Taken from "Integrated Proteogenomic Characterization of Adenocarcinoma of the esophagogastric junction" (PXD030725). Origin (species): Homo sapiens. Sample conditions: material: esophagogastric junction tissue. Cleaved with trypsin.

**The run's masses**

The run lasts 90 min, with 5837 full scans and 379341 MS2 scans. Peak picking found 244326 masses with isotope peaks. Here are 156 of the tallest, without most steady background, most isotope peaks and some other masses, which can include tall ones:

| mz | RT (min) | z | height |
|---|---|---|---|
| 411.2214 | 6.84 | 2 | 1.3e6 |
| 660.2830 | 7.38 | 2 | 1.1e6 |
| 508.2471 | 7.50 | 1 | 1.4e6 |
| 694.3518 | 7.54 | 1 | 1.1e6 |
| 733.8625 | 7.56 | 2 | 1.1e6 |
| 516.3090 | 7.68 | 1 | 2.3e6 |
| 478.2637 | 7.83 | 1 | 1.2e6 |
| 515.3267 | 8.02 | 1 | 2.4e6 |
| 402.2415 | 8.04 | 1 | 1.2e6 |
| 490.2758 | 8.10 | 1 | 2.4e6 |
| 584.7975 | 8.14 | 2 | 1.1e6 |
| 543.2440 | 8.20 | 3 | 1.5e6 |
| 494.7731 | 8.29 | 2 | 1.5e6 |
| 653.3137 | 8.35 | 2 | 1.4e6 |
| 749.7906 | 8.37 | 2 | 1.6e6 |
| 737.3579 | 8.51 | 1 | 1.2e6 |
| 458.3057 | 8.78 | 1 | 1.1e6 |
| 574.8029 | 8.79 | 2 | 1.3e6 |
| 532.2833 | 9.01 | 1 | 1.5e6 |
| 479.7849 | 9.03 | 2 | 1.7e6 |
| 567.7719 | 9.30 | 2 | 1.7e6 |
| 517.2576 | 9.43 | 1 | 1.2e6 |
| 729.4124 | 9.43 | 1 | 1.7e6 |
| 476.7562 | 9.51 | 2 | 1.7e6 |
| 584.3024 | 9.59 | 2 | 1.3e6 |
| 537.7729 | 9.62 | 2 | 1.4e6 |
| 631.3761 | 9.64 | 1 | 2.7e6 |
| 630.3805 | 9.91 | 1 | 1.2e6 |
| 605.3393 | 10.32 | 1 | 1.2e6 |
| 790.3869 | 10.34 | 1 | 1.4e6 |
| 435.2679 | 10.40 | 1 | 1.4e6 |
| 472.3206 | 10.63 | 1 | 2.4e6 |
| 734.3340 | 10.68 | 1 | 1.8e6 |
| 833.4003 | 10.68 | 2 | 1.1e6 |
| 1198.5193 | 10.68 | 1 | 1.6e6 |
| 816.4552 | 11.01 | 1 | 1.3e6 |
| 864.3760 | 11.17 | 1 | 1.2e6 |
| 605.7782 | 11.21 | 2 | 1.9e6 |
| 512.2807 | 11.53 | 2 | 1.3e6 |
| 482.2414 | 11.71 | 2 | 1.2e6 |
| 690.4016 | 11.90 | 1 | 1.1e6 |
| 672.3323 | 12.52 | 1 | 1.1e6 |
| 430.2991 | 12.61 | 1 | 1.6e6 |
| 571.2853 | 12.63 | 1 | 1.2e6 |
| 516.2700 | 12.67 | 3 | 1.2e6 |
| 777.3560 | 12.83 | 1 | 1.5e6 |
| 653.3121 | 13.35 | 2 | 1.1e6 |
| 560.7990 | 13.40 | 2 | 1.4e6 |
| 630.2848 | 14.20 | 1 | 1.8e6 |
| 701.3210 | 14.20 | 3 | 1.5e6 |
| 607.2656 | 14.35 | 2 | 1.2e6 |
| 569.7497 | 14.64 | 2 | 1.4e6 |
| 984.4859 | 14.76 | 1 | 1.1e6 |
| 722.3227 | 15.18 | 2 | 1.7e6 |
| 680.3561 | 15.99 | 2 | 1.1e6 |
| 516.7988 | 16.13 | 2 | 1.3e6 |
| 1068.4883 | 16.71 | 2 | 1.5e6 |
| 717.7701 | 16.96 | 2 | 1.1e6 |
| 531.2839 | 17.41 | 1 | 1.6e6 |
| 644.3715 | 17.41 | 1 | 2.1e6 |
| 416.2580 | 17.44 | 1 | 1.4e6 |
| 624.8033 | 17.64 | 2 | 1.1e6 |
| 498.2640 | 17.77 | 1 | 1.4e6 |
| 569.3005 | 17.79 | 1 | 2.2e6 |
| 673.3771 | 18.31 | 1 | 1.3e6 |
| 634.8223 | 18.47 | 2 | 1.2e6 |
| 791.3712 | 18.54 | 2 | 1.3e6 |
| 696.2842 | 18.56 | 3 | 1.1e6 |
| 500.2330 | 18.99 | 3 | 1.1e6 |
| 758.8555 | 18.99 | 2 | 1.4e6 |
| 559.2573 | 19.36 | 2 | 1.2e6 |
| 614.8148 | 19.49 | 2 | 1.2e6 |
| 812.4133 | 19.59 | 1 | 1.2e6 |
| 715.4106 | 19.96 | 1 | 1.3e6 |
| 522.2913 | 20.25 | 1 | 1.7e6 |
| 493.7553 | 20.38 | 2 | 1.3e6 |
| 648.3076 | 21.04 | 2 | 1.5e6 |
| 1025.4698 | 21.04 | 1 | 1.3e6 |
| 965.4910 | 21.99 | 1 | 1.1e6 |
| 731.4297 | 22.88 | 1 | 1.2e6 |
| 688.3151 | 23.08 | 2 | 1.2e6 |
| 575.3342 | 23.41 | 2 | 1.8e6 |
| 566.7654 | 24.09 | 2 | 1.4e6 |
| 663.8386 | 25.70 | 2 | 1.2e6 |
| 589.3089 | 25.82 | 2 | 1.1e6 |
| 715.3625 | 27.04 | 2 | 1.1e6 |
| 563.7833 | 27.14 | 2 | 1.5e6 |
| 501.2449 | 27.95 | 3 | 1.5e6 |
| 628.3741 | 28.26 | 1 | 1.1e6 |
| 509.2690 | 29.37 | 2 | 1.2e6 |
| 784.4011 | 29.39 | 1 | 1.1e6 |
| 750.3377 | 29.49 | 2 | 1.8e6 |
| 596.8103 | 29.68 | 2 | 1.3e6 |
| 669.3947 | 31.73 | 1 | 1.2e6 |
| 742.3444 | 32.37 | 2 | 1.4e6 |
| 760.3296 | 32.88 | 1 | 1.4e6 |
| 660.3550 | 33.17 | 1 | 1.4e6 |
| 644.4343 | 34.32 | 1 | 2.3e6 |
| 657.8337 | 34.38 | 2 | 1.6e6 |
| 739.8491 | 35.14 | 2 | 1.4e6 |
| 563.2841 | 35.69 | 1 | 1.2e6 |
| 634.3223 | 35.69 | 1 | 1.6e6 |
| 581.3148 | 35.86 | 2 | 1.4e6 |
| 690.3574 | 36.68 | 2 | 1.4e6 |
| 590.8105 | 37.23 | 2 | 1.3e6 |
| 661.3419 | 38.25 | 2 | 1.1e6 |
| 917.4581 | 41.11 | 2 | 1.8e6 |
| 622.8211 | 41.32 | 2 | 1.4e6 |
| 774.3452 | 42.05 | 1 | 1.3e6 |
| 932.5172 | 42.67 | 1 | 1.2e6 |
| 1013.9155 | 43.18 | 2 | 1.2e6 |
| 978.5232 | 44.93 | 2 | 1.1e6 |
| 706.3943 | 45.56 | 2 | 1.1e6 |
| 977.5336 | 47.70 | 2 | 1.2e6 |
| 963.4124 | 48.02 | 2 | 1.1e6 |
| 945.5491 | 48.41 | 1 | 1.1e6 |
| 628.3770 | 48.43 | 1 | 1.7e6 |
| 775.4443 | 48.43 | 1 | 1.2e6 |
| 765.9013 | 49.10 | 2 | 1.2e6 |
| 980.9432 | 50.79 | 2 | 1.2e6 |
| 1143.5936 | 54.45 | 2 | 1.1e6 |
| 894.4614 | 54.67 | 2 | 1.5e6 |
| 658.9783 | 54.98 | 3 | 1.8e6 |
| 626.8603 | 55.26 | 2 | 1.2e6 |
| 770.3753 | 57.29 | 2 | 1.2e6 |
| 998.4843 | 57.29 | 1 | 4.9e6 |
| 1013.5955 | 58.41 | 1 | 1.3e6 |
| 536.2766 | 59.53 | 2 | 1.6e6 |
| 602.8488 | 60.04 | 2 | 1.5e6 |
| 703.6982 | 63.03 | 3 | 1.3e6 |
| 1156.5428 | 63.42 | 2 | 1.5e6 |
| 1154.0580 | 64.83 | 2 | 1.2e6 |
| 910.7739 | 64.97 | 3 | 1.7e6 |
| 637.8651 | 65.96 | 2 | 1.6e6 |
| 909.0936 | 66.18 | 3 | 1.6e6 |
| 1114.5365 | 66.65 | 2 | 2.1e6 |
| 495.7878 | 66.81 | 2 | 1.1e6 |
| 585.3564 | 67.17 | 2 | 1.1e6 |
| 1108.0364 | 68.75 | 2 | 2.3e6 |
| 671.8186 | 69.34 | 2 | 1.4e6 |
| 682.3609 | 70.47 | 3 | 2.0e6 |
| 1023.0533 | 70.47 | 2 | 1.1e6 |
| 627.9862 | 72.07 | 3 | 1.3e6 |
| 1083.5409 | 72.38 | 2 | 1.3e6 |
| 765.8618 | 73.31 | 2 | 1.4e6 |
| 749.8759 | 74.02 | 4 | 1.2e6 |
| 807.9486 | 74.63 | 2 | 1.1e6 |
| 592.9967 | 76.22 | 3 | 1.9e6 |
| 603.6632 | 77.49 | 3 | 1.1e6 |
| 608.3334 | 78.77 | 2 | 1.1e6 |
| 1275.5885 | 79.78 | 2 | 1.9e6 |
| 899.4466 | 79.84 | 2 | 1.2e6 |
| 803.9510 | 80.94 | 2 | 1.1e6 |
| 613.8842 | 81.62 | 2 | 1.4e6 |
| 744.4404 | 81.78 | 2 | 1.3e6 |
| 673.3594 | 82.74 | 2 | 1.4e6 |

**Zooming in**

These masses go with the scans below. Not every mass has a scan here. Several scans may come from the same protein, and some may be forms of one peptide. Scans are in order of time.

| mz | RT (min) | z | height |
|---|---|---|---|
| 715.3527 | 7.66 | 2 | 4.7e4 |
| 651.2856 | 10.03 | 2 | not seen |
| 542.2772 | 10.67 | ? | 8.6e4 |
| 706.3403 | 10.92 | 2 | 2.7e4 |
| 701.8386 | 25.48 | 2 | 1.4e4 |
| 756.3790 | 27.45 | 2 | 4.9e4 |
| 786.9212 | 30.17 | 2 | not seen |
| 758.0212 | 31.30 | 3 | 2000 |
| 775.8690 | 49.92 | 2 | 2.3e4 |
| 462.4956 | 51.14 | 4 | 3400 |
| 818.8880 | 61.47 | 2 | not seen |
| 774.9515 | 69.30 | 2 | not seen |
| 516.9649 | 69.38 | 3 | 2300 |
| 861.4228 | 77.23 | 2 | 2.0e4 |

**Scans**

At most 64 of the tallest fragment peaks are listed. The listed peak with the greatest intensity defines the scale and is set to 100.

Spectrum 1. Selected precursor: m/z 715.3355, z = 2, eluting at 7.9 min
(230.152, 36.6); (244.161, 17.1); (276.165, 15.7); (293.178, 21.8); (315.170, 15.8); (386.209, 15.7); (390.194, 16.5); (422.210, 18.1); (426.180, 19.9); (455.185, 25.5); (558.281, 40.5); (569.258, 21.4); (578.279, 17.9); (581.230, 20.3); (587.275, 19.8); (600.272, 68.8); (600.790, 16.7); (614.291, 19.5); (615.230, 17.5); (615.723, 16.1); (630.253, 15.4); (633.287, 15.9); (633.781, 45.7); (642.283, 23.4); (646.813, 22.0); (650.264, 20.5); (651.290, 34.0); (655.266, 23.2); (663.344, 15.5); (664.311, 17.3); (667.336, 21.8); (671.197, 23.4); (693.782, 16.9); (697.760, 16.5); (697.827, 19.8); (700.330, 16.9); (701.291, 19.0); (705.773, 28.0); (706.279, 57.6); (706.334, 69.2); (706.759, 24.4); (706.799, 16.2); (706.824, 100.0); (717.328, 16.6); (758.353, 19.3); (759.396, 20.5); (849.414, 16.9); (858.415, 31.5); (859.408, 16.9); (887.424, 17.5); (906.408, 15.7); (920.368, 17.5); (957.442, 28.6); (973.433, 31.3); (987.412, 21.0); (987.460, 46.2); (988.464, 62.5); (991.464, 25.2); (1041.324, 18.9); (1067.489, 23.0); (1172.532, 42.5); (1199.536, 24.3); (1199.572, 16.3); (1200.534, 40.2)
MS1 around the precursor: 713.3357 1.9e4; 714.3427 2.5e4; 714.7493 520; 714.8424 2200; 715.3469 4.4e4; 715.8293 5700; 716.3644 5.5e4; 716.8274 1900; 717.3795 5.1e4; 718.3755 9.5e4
What each peak is:
y(5) 614.29
y(7) +ML 858.42
y(8) +D 973.43
y(10) +AQ 1172.53
y(11)++ +E 651.29
b(9) 1067.49
b(11)++ +SE 642.28
b(10)-NH3++ 569.26
b(11)-H2O++ 633.29
b(11)-NH3++ 633.78
a(2) 230.15
parent-H2O++ 706.33
parent-NH3++ 706.82
Leading candidate: KEAQDMLNHSEK, probability 98%

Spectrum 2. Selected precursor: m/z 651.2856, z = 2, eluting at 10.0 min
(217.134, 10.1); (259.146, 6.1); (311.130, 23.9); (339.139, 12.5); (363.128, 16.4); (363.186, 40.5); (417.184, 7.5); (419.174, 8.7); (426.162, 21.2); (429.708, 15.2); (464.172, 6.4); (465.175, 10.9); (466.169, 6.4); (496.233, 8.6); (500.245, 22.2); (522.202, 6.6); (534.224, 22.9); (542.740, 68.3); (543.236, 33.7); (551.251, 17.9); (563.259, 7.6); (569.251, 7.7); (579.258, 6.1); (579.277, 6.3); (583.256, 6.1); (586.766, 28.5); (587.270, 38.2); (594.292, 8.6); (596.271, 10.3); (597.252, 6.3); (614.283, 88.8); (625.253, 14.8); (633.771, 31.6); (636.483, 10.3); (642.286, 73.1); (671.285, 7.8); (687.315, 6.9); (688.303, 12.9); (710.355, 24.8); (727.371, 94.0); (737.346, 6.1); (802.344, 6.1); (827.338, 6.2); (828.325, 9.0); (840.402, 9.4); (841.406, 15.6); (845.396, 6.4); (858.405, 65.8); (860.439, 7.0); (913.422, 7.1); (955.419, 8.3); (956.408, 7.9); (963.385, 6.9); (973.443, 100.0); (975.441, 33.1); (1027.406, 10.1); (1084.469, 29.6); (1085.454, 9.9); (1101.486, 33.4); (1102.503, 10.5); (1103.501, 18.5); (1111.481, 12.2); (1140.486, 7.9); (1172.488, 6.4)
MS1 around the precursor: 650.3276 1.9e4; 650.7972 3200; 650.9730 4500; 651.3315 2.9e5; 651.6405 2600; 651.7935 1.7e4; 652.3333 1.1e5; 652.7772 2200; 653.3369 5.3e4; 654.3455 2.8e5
Compared with scan 1, this peptide measures about 128.10 Da lighter. The peaks in common include that scan's y(5), y(7) and y(8).
What each peak is:
y(3) +SEK 363.19
y(4) +H 500.25
y(5) +N 614.28
y(6) +L 727.37
y(7) +M 858.41
y(7)++ 429.71
y(8) +D 973.44
y(9) +Q 1101.49
y(9)++ 551.25
y(10)++ +A 586.77
b(6) 688.30
b(7) +N 802.34
y(5)-H2O 596.27
y(5)-NH3 597.25
y(6)-NH3 710.36
y(7)-H2O 840.40
y(8)-H2O 955.42
y(8)-NH3 956.41
y(9)-NH3 1084.47
y(9)-NH3++ 542.74
b(3)-H2O 311.13
b(4)-H2O 426.16
parent-H2O++ 642.29
internal NHS 339.14
internal MLNH 496.23
y(10)++ 13C 587.27
Leading candidate: EAQDMLNHSEK, probability 99%

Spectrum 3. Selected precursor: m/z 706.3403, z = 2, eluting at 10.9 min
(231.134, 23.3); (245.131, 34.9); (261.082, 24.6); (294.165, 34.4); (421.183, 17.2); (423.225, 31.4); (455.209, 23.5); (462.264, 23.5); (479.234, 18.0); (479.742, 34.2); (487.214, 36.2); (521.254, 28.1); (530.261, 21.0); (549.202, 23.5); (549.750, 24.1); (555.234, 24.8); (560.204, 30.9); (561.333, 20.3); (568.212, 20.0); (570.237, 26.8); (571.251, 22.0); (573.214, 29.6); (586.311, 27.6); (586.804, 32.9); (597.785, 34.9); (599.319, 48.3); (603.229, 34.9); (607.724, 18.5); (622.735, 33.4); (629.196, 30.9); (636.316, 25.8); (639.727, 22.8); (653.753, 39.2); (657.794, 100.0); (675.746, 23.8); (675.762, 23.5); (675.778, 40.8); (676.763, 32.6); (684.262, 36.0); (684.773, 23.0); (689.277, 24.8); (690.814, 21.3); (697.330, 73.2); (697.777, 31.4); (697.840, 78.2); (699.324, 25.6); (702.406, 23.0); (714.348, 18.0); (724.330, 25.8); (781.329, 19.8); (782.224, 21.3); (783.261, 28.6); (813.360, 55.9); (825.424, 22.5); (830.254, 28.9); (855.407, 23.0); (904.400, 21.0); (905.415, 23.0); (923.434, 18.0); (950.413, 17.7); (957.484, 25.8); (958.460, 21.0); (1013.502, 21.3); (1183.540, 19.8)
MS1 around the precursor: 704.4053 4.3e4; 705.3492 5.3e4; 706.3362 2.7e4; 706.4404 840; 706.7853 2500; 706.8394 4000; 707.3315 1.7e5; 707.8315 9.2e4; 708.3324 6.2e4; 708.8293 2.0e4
What each peak is:
y(4) 462.26
y(5) +H 599.32
y(6) +D 714.35
y(8) +DK 957.48
y(8)++ 479.23
y(10)++ +IT 586.31
b(4) 455.21
b(5) +D 570.24
b(7) +KD 813.36
b(8) +H 950.41
y(7)-NH3 825.42
y(9)-NH3++ 521.25
parent-H2O++ 697.33
parent-NH3++ 697.84
Leading candidate: (pyro)-QEITDKDHTVSR, probability 99%

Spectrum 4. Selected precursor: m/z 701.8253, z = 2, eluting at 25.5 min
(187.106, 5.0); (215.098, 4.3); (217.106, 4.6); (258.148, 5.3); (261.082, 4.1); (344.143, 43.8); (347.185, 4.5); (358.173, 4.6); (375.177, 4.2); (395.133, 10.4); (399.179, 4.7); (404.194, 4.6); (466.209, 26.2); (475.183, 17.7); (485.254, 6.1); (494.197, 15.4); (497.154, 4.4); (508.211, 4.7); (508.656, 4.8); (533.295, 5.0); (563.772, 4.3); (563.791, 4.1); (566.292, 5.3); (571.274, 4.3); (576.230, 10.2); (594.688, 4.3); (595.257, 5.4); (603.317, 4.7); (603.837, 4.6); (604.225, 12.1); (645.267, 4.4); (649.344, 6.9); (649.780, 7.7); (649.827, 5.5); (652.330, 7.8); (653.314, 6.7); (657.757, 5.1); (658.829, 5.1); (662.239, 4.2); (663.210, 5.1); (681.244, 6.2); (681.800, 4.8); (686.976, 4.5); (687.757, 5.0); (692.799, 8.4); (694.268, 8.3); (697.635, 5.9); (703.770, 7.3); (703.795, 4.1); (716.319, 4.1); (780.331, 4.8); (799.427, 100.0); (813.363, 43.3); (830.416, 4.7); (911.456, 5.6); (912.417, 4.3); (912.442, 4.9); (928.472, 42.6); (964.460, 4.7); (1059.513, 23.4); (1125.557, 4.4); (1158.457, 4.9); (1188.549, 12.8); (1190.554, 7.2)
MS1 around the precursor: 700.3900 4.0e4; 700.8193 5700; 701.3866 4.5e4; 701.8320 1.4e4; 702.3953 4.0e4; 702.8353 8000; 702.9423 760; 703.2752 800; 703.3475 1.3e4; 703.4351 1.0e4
What each peak is:
y(7) 799.43
y(8) +E 928.47
y(9) +M 1059.51
y(10) +E 1188.55
b(3) +DVE 344.14
b(4) +M 475.18
b(5) +E 604.23
a(2) 187.11
a(5) 576.23
Leading candidate: DVEMEPVQQAEK, probability 90%

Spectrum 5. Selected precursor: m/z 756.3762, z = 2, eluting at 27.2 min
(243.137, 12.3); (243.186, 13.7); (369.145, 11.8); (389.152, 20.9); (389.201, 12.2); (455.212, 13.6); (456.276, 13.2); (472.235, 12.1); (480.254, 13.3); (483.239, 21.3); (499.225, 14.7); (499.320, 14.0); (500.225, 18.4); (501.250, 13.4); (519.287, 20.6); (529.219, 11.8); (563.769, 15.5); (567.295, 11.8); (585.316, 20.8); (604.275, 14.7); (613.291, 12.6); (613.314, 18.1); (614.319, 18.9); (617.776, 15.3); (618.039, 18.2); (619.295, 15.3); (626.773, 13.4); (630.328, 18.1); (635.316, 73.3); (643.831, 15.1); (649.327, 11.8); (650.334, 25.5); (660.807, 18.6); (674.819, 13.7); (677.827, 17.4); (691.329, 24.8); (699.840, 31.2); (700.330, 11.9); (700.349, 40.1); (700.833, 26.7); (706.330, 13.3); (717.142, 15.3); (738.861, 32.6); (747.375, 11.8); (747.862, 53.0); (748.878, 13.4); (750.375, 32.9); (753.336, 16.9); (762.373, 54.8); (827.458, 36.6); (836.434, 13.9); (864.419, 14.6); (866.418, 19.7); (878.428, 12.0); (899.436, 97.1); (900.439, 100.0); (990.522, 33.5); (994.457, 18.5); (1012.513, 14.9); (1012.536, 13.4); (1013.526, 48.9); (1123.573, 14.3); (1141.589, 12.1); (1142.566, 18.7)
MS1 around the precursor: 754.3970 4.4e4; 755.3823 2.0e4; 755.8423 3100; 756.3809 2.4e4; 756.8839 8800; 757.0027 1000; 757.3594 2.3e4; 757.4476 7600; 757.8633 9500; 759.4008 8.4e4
What each peak is:
y(4) 519.29
y(6) +NE 762.37
y(7) +H 899.44
y(8) +L 1012.51
y(10)++ +EQ 635.32
y(11)++ +E 699.84
b(2) +LE 243.14
b(4) +EQ 500.23
b(5) +L 613.31
b(6) +H 750.38
b(7) +N 864.42
b(10)++ +EMQ 626.77
y(5)-H2O 630.33
y(9)-NH3 1123.57
y(11)-NH3++ 691.33
b(10)-H2O++ 617.78
b(11)-NH3++ 674.82
a(4) 472.24
a(5) 585.32
parent-H2O++ 747.38
parent-NH3++ 747.86
y(7) 13C 900.44
Leading candidate: LEEQLHNEMQLK, probability 99%

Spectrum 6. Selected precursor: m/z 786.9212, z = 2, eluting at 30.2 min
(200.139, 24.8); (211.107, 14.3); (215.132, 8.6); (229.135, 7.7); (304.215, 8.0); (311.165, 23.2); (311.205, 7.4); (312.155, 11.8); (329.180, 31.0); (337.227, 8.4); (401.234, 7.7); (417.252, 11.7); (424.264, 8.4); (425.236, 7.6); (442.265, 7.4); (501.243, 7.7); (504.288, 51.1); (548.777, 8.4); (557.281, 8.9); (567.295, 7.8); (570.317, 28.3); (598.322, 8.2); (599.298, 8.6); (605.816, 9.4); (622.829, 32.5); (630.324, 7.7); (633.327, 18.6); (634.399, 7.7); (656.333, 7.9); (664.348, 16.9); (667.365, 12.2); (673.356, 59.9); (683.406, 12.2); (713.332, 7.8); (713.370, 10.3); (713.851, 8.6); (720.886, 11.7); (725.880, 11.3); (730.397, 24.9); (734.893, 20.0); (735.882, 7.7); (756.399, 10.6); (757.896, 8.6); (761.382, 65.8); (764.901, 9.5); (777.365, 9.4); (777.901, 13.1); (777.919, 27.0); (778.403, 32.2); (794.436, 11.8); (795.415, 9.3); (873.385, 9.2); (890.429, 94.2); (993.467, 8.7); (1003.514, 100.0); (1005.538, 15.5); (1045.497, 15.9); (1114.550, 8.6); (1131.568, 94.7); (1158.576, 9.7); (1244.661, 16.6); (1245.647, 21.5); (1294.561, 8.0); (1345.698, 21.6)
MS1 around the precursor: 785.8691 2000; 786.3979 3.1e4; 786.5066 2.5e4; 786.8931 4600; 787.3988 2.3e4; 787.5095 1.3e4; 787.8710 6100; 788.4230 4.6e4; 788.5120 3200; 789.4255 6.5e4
What each peak is:
y(3) +NKR 417.25
y(4) +S 504.29
y(5) +E 633.33
y(6) +Q 761.38
y(7) +E 890.43
y(8) +L 1003.51
y(9) +Q 1131.57
y(10) +L 1244.66
y(10)++ 622.83
y(11) +T 1345.70
y(11)++ 673.36
b(3) +NLT 329.18
b(4) +L 442.27
b(5) +Q 570.32
b(6) +L 683.41
y(7)-NH3 873.39
y(9)-NH3 1114.55
y(9)-H2O++ 557.28
y(11)-H2O++ 664.35
y(12)-H2O++ 720.89
b(2)-NH3 211.11
b(3)-H2O 311.17
b(3)-NH3 312.16
b(4)-NH3 425.24
b(7)-H2O 794.44
b(7)-NH3 795.42
a(2) 200.14
parent-H2O++ 777.92
parent-NH3++ 778.40
Leading candidate: NLTLQLEQESNKR, probability 99%

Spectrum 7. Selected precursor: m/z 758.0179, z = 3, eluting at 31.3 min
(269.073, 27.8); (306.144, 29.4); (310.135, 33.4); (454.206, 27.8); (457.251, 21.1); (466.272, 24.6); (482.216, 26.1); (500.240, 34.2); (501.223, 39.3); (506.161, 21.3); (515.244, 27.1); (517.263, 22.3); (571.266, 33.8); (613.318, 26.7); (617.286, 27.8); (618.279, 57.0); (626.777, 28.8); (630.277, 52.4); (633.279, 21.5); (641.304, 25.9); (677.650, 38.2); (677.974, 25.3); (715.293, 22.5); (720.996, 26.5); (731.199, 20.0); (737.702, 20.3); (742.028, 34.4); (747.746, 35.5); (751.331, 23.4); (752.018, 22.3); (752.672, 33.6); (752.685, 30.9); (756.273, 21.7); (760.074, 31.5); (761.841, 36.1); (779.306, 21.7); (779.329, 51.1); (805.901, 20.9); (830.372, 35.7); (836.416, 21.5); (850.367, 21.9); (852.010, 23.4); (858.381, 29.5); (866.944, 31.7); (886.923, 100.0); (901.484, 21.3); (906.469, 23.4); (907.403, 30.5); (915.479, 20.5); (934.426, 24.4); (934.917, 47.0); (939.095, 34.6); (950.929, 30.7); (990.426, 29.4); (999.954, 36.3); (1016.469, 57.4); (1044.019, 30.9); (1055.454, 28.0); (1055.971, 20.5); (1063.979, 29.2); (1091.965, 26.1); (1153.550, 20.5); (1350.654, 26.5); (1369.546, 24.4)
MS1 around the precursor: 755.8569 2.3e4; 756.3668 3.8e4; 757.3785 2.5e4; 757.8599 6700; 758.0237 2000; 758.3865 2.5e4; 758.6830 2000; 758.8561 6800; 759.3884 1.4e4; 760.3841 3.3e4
What each peak is:
y(6) 779.33
y(7) +K 907.40
y(7)++ 454.21
y(12)++ 761.84
y(13)++ +H 830.37
y(14)++ +L 886.92
y(15)++ +Q 950.93
b(4) 500.24
b(5) +L 613.32
b(10)++ 626.78
b(15)++ 934.92
b(4)-H2O 482.22
b(10)-NH3++ 618.28
b(16)-H2O++ 990.43
parent-H2O+++ 752.02
Leading candidate: LEEQLHNEMQLKDEMEQK, probability 90%

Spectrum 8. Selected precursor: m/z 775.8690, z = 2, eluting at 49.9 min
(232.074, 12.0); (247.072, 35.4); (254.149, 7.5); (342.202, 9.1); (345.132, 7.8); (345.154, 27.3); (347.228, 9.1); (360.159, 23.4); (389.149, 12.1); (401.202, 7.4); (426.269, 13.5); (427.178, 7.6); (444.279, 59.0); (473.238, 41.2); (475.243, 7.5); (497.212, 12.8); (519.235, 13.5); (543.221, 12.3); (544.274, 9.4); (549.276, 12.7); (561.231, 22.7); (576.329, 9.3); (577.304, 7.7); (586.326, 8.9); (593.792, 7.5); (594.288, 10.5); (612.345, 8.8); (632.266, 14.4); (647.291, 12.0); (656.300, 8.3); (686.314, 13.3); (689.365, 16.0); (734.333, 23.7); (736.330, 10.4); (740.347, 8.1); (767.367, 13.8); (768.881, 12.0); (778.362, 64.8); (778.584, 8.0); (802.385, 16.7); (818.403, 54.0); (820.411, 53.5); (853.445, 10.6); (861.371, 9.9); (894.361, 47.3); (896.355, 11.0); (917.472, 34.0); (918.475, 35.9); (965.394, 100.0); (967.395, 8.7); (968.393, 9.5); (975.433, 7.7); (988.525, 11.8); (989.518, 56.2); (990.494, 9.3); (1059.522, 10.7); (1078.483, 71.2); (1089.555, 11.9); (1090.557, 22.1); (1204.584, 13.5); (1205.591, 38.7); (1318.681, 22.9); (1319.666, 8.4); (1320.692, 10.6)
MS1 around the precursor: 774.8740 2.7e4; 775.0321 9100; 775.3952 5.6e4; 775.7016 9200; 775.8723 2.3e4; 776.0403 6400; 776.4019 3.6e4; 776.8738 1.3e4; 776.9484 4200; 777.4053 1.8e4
What each peak is:
y(4) 519.24
y(5) +Q 647.29
y(6) +S 734.33
y(7) +C(cam) 894.36
y(8) +A 965.39
y(9) +L 1078.48
b(2) +DM 247.07
b(3) +L 360.16
b(4) +L 473.24
b(5) +L 586.33
Leading candidate: DMLLLAC(cam)SQDEQK, probability 99%
Another precursor seems to contribute: AC(cam)LDTAVENMPSLK (2+, m/z 774.87): b(2) 232.07, y(3) 347.23, y(4) 444.28, b(5) 561.23, b(6) 632.27, y(6) 689.37, y(7) 818.40, y(8) 917.47, y(10) 1089.56, y(11) 1204.58

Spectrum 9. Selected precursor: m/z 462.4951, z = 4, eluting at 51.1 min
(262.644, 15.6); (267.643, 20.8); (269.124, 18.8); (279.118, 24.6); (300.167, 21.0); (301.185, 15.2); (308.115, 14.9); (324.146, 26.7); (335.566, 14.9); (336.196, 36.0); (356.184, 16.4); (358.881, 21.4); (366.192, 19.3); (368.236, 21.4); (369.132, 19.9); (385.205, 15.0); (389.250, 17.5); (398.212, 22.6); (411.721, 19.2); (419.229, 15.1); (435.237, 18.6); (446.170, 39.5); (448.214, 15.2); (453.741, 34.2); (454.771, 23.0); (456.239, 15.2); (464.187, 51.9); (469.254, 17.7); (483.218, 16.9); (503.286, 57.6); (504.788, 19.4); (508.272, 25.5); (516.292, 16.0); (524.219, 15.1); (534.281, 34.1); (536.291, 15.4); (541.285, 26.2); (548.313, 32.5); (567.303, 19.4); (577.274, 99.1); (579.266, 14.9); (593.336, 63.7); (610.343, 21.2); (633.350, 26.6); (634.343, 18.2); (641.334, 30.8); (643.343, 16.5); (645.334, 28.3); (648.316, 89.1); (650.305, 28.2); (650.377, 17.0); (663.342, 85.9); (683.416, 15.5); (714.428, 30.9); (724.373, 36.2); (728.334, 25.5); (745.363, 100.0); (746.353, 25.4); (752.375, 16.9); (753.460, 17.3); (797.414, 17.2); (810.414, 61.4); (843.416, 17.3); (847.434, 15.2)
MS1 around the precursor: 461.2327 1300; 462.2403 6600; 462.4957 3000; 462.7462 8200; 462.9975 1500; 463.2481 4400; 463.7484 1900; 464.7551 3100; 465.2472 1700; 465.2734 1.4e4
What each peak is:
y(3) +EC(cam)R 464.19
y(4) +L 577.27
y(5) +A 648.32
y(6) +P 745.36
b(4) 534.28
b(4)++ 267.64
b(5) +V 633.35
b(8)++ +FKP 503.29
y(6)-NH3 728.33
y(13)-NH3++ 810.41
internal PPALE 508.27
Leading candidate: PLWHVFKPPPALEC(cam)R, probability 99%

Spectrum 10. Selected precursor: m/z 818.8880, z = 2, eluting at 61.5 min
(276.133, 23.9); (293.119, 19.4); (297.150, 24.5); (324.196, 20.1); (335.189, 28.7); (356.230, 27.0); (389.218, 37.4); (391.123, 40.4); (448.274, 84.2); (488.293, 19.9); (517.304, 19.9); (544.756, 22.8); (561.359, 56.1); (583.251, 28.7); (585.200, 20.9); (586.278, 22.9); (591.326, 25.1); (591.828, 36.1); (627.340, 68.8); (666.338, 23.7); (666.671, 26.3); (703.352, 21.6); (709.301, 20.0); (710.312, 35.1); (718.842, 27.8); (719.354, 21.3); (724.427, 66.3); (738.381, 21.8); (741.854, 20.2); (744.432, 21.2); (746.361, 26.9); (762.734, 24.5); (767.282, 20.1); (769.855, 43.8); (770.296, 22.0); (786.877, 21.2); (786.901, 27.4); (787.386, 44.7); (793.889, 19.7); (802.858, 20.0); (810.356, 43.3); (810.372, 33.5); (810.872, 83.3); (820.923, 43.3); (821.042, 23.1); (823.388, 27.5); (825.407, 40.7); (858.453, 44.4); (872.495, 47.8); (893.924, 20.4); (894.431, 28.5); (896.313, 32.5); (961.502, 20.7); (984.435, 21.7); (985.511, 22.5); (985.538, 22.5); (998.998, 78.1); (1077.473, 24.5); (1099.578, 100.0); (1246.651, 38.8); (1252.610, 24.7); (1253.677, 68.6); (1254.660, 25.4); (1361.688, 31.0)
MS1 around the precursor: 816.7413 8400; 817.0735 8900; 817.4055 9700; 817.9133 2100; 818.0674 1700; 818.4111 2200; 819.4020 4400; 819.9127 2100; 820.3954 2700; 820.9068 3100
What each peak is:
y(3) +TSK 335.19
y(4) +L 448.27
y(5) +I 561.36
y(6) +Y 724.43
y(8) +NF 985.54
y(9) +N 1099.58
y(10) +F 1246.65
b(3) +M(ox)EN 391.12
b(7)-NH3 896.31
parent-NH3++ 810.37
Leading candidate: M(ox)ENFNNFYILTSK, probability 99%

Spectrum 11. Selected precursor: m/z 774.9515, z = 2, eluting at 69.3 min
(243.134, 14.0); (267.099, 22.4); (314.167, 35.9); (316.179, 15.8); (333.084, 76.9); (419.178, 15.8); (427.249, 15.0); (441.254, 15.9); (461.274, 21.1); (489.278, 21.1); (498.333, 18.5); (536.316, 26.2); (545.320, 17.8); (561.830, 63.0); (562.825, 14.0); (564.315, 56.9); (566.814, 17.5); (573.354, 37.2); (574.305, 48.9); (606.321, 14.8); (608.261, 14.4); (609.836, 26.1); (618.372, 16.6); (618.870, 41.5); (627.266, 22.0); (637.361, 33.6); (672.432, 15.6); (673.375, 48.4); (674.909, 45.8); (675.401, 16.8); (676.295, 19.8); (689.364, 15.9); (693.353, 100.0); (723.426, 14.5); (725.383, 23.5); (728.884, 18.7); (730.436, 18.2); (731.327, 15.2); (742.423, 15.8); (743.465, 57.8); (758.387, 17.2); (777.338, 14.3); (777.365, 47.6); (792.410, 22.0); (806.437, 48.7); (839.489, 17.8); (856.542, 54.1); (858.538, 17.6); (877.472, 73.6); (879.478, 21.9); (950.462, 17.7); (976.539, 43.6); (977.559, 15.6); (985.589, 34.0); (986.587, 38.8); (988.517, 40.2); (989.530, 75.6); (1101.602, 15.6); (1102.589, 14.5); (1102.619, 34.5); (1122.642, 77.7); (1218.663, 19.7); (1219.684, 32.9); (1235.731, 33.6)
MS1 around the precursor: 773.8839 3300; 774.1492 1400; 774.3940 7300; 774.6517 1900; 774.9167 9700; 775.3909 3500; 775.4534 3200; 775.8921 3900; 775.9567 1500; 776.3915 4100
What each peak is:
y(5) 573.35
y(6) +V 672.43
y(7) +A 743.47
y(8) +I 856.54
y(9) +E 985.59
y(10) +H 1122.64
y(10)++ 561.83
y(11) +L 1235.73
y(11)++ 618.37
y(12)++ +I 674.91
b(3) +AEI 314.17
b(4) +L 427.25
b(5) +H 564.32
b(6) +E 693.35
b(7) +I 806.44
b(8) +A 877.47
b(9) +V 976.54
b(10)++ +L 545.32
b(11) +E 1218.66
b(11)++ 609.84
y(13)-H2O++ 730.44
b(10)-H2O++ 536.32
internal EI 243.13
y(9) 13C 986.59
Leading candidate: AEILHEIAVLELAK, probability 99%

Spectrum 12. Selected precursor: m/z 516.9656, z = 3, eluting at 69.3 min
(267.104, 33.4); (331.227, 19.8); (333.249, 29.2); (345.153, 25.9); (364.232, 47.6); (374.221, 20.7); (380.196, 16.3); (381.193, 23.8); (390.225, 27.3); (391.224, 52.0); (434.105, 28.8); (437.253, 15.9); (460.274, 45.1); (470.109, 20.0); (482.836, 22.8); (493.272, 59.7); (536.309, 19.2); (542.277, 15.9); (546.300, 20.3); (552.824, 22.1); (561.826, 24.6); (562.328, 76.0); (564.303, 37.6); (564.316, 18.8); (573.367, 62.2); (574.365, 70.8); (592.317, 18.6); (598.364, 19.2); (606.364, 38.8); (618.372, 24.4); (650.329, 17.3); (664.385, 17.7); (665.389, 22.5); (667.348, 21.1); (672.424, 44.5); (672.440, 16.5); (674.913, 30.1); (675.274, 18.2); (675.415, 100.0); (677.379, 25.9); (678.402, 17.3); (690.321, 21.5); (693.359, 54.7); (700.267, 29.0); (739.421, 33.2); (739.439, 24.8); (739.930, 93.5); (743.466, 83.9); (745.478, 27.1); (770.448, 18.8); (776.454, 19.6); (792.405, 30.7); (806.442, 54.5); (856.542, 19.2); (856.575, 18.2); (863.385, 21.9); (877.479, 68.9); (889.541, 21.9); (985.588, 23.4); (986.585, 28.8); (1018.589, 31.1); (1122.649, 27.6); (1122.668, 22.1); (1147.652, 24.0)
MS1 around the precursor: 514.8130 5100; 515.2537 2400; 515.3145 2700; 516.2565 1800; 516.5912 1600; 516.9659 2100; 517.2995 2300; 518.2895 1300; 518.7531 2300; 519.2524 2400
Same neutral mass as scan 11, at another charge and at about the same time. Shared peaks include that scan's y(6), y(7), y(8), y(9), y(10), y(10)++, y(11)++ and y(12)++.
What each peak is:
y(3) +LAK 331.23
y(4) +E 460.27
y(5) +L 573.37
y(6) +V 672.42
y(7) +A 743.47
y(8) +I 856.54
y(9) +E 985.59
y(10) +H 1122.65
y(10)++ 561.83
y(11)++ +L 618.37
y(12)++ +I 674.91
y(13)++ +E 739.44
b(5) 564.32
b(6) +E 693.36
b(7) +I 806.44
b(8) +A 877.48
y(10)-H2O++ 552.82
b(5)-H2O 546.30
b(10)-H2O++ 536.31
internal ILH 364.23
internal LHE 380.20
y(9) 13C 986.59
Leading candidate: AEILHEIAVLELAK, probability 99%

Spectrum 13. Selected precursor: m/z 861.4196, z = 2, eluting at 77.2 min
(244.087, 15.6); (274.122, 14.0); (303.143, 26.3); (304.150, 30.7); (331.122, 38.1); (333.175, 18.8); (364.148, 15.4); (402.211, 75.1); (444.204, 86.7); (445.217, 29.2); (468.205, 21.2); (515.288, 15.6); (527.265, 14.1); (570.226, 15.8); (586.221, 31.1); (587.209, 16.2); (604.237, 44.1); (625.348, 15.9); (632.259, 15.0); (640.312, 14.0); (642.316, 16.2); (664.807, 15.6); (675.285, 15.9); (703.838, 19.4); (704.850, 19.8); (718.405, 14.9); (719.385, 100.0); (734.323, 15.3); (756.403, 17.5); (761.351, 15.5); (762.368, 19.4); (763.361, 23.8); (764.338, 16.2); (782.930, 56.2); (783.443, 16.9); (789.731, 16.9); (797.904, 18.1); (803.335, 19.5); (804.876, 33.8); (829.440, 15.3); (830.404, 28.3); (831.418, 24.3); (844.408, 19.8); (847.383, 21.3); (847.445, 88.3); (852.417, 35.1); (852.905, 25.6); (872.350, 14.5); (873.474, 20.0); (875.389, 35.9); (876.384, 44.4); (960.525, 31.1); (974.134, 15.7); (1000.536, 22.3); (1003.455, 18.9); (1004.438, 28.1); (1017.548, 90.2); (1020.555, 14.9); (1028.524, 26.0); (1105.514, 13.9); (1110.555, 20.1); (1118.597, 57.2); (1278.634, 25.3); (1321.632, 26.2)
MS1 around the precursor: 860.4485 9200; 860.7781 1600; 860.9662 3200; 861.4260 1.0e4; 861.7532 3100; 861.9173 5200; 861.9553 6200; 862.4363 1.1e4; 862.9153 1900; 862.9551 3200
What each peak is:
y(2) +FH 303.14
y(3) +V 402.21
y(4) +L 515.29
y(6) +GF 719.39
y(7) +Q 847.45
y(8) +L 960.53
y(9) +G 1017.55
y(10) +T 1118.60
y(11) +C(cam) 1278.63
y(12)++ +Q 703.84
y(13)++ +D 761.35
y(14)++ +S 804.88
b(4) 444.20
b(5) +C(cam) 604.24
b(8) +TGL 875.39
b(9) +Q 1003.46
y(7)-NH3 830.40
y(9)-NH3 1000.54
b(5)-H2O 586.22
b(5)-NH3 587.21
parent-H2O++ 852.42
parent-NH3++ 852.91
internal SDQ 331.12
Leading candidate: LSDQC(cam)TGLQGFLVFH, probability 99%

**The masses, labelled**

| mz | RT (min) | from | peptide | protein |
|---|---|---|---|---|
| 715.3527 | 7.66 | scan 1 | KEAQDMLNHSEK | ROCK1 |
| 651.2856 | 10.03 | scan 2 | EAQDMLNHSEK | ROCK1 |
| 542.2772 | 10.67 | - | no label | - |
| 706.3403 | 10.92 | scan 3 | (pyro)-QEITDKDHTVSR | ROCK1 |
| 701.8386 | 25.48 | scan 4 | DVEMEPVQQAEK | ROCK1 |
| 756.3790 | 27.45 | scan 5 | LEEQLHNEMQLK | ROCK1 |
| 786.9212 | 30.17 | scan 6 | NLTLQLEQESNKR | ROCK1 |
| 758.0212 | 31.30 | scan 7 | LEEQLHNEMQLKDEMEQK | ROCK1 |
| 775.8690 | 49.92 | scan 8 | DMLLLAC(cam)SQDEQK | ROCK1 |
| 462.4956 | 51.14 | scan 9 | PLWHVFKPPPALEC(cam)R | ROCK1 |
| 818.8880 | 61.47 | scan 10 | M(ox)ENFNNFYILTSK | STK17B |
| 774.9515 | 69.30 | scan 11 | AEILHEIAVLELAK | STK17B |
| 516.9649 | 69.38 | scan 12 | AEILHEIAVLELAK | STK17B |
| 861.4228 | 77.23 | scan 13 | LSDQC(cam)TGLQGFLVFH | TUBA4A |

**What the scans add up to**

- Scans 1, 2, 3, 4, 5, 6, 7, 8 and 9: 9 peptides of Rho-associated protein kinase 1 (ROCK1, Q13464). These scans cover residues 435-452, 653-664, 771-783, 929-940, 1209-1220, 1248-1262 and 1294-1306 of its 1354 residues.
- Scans 10, 11 and 12: 2 peptides of Serine/threonine-protein kinase 17B (STK17B, O94768). These scans cover residues 25-37 and 75-88 of its 372 residues.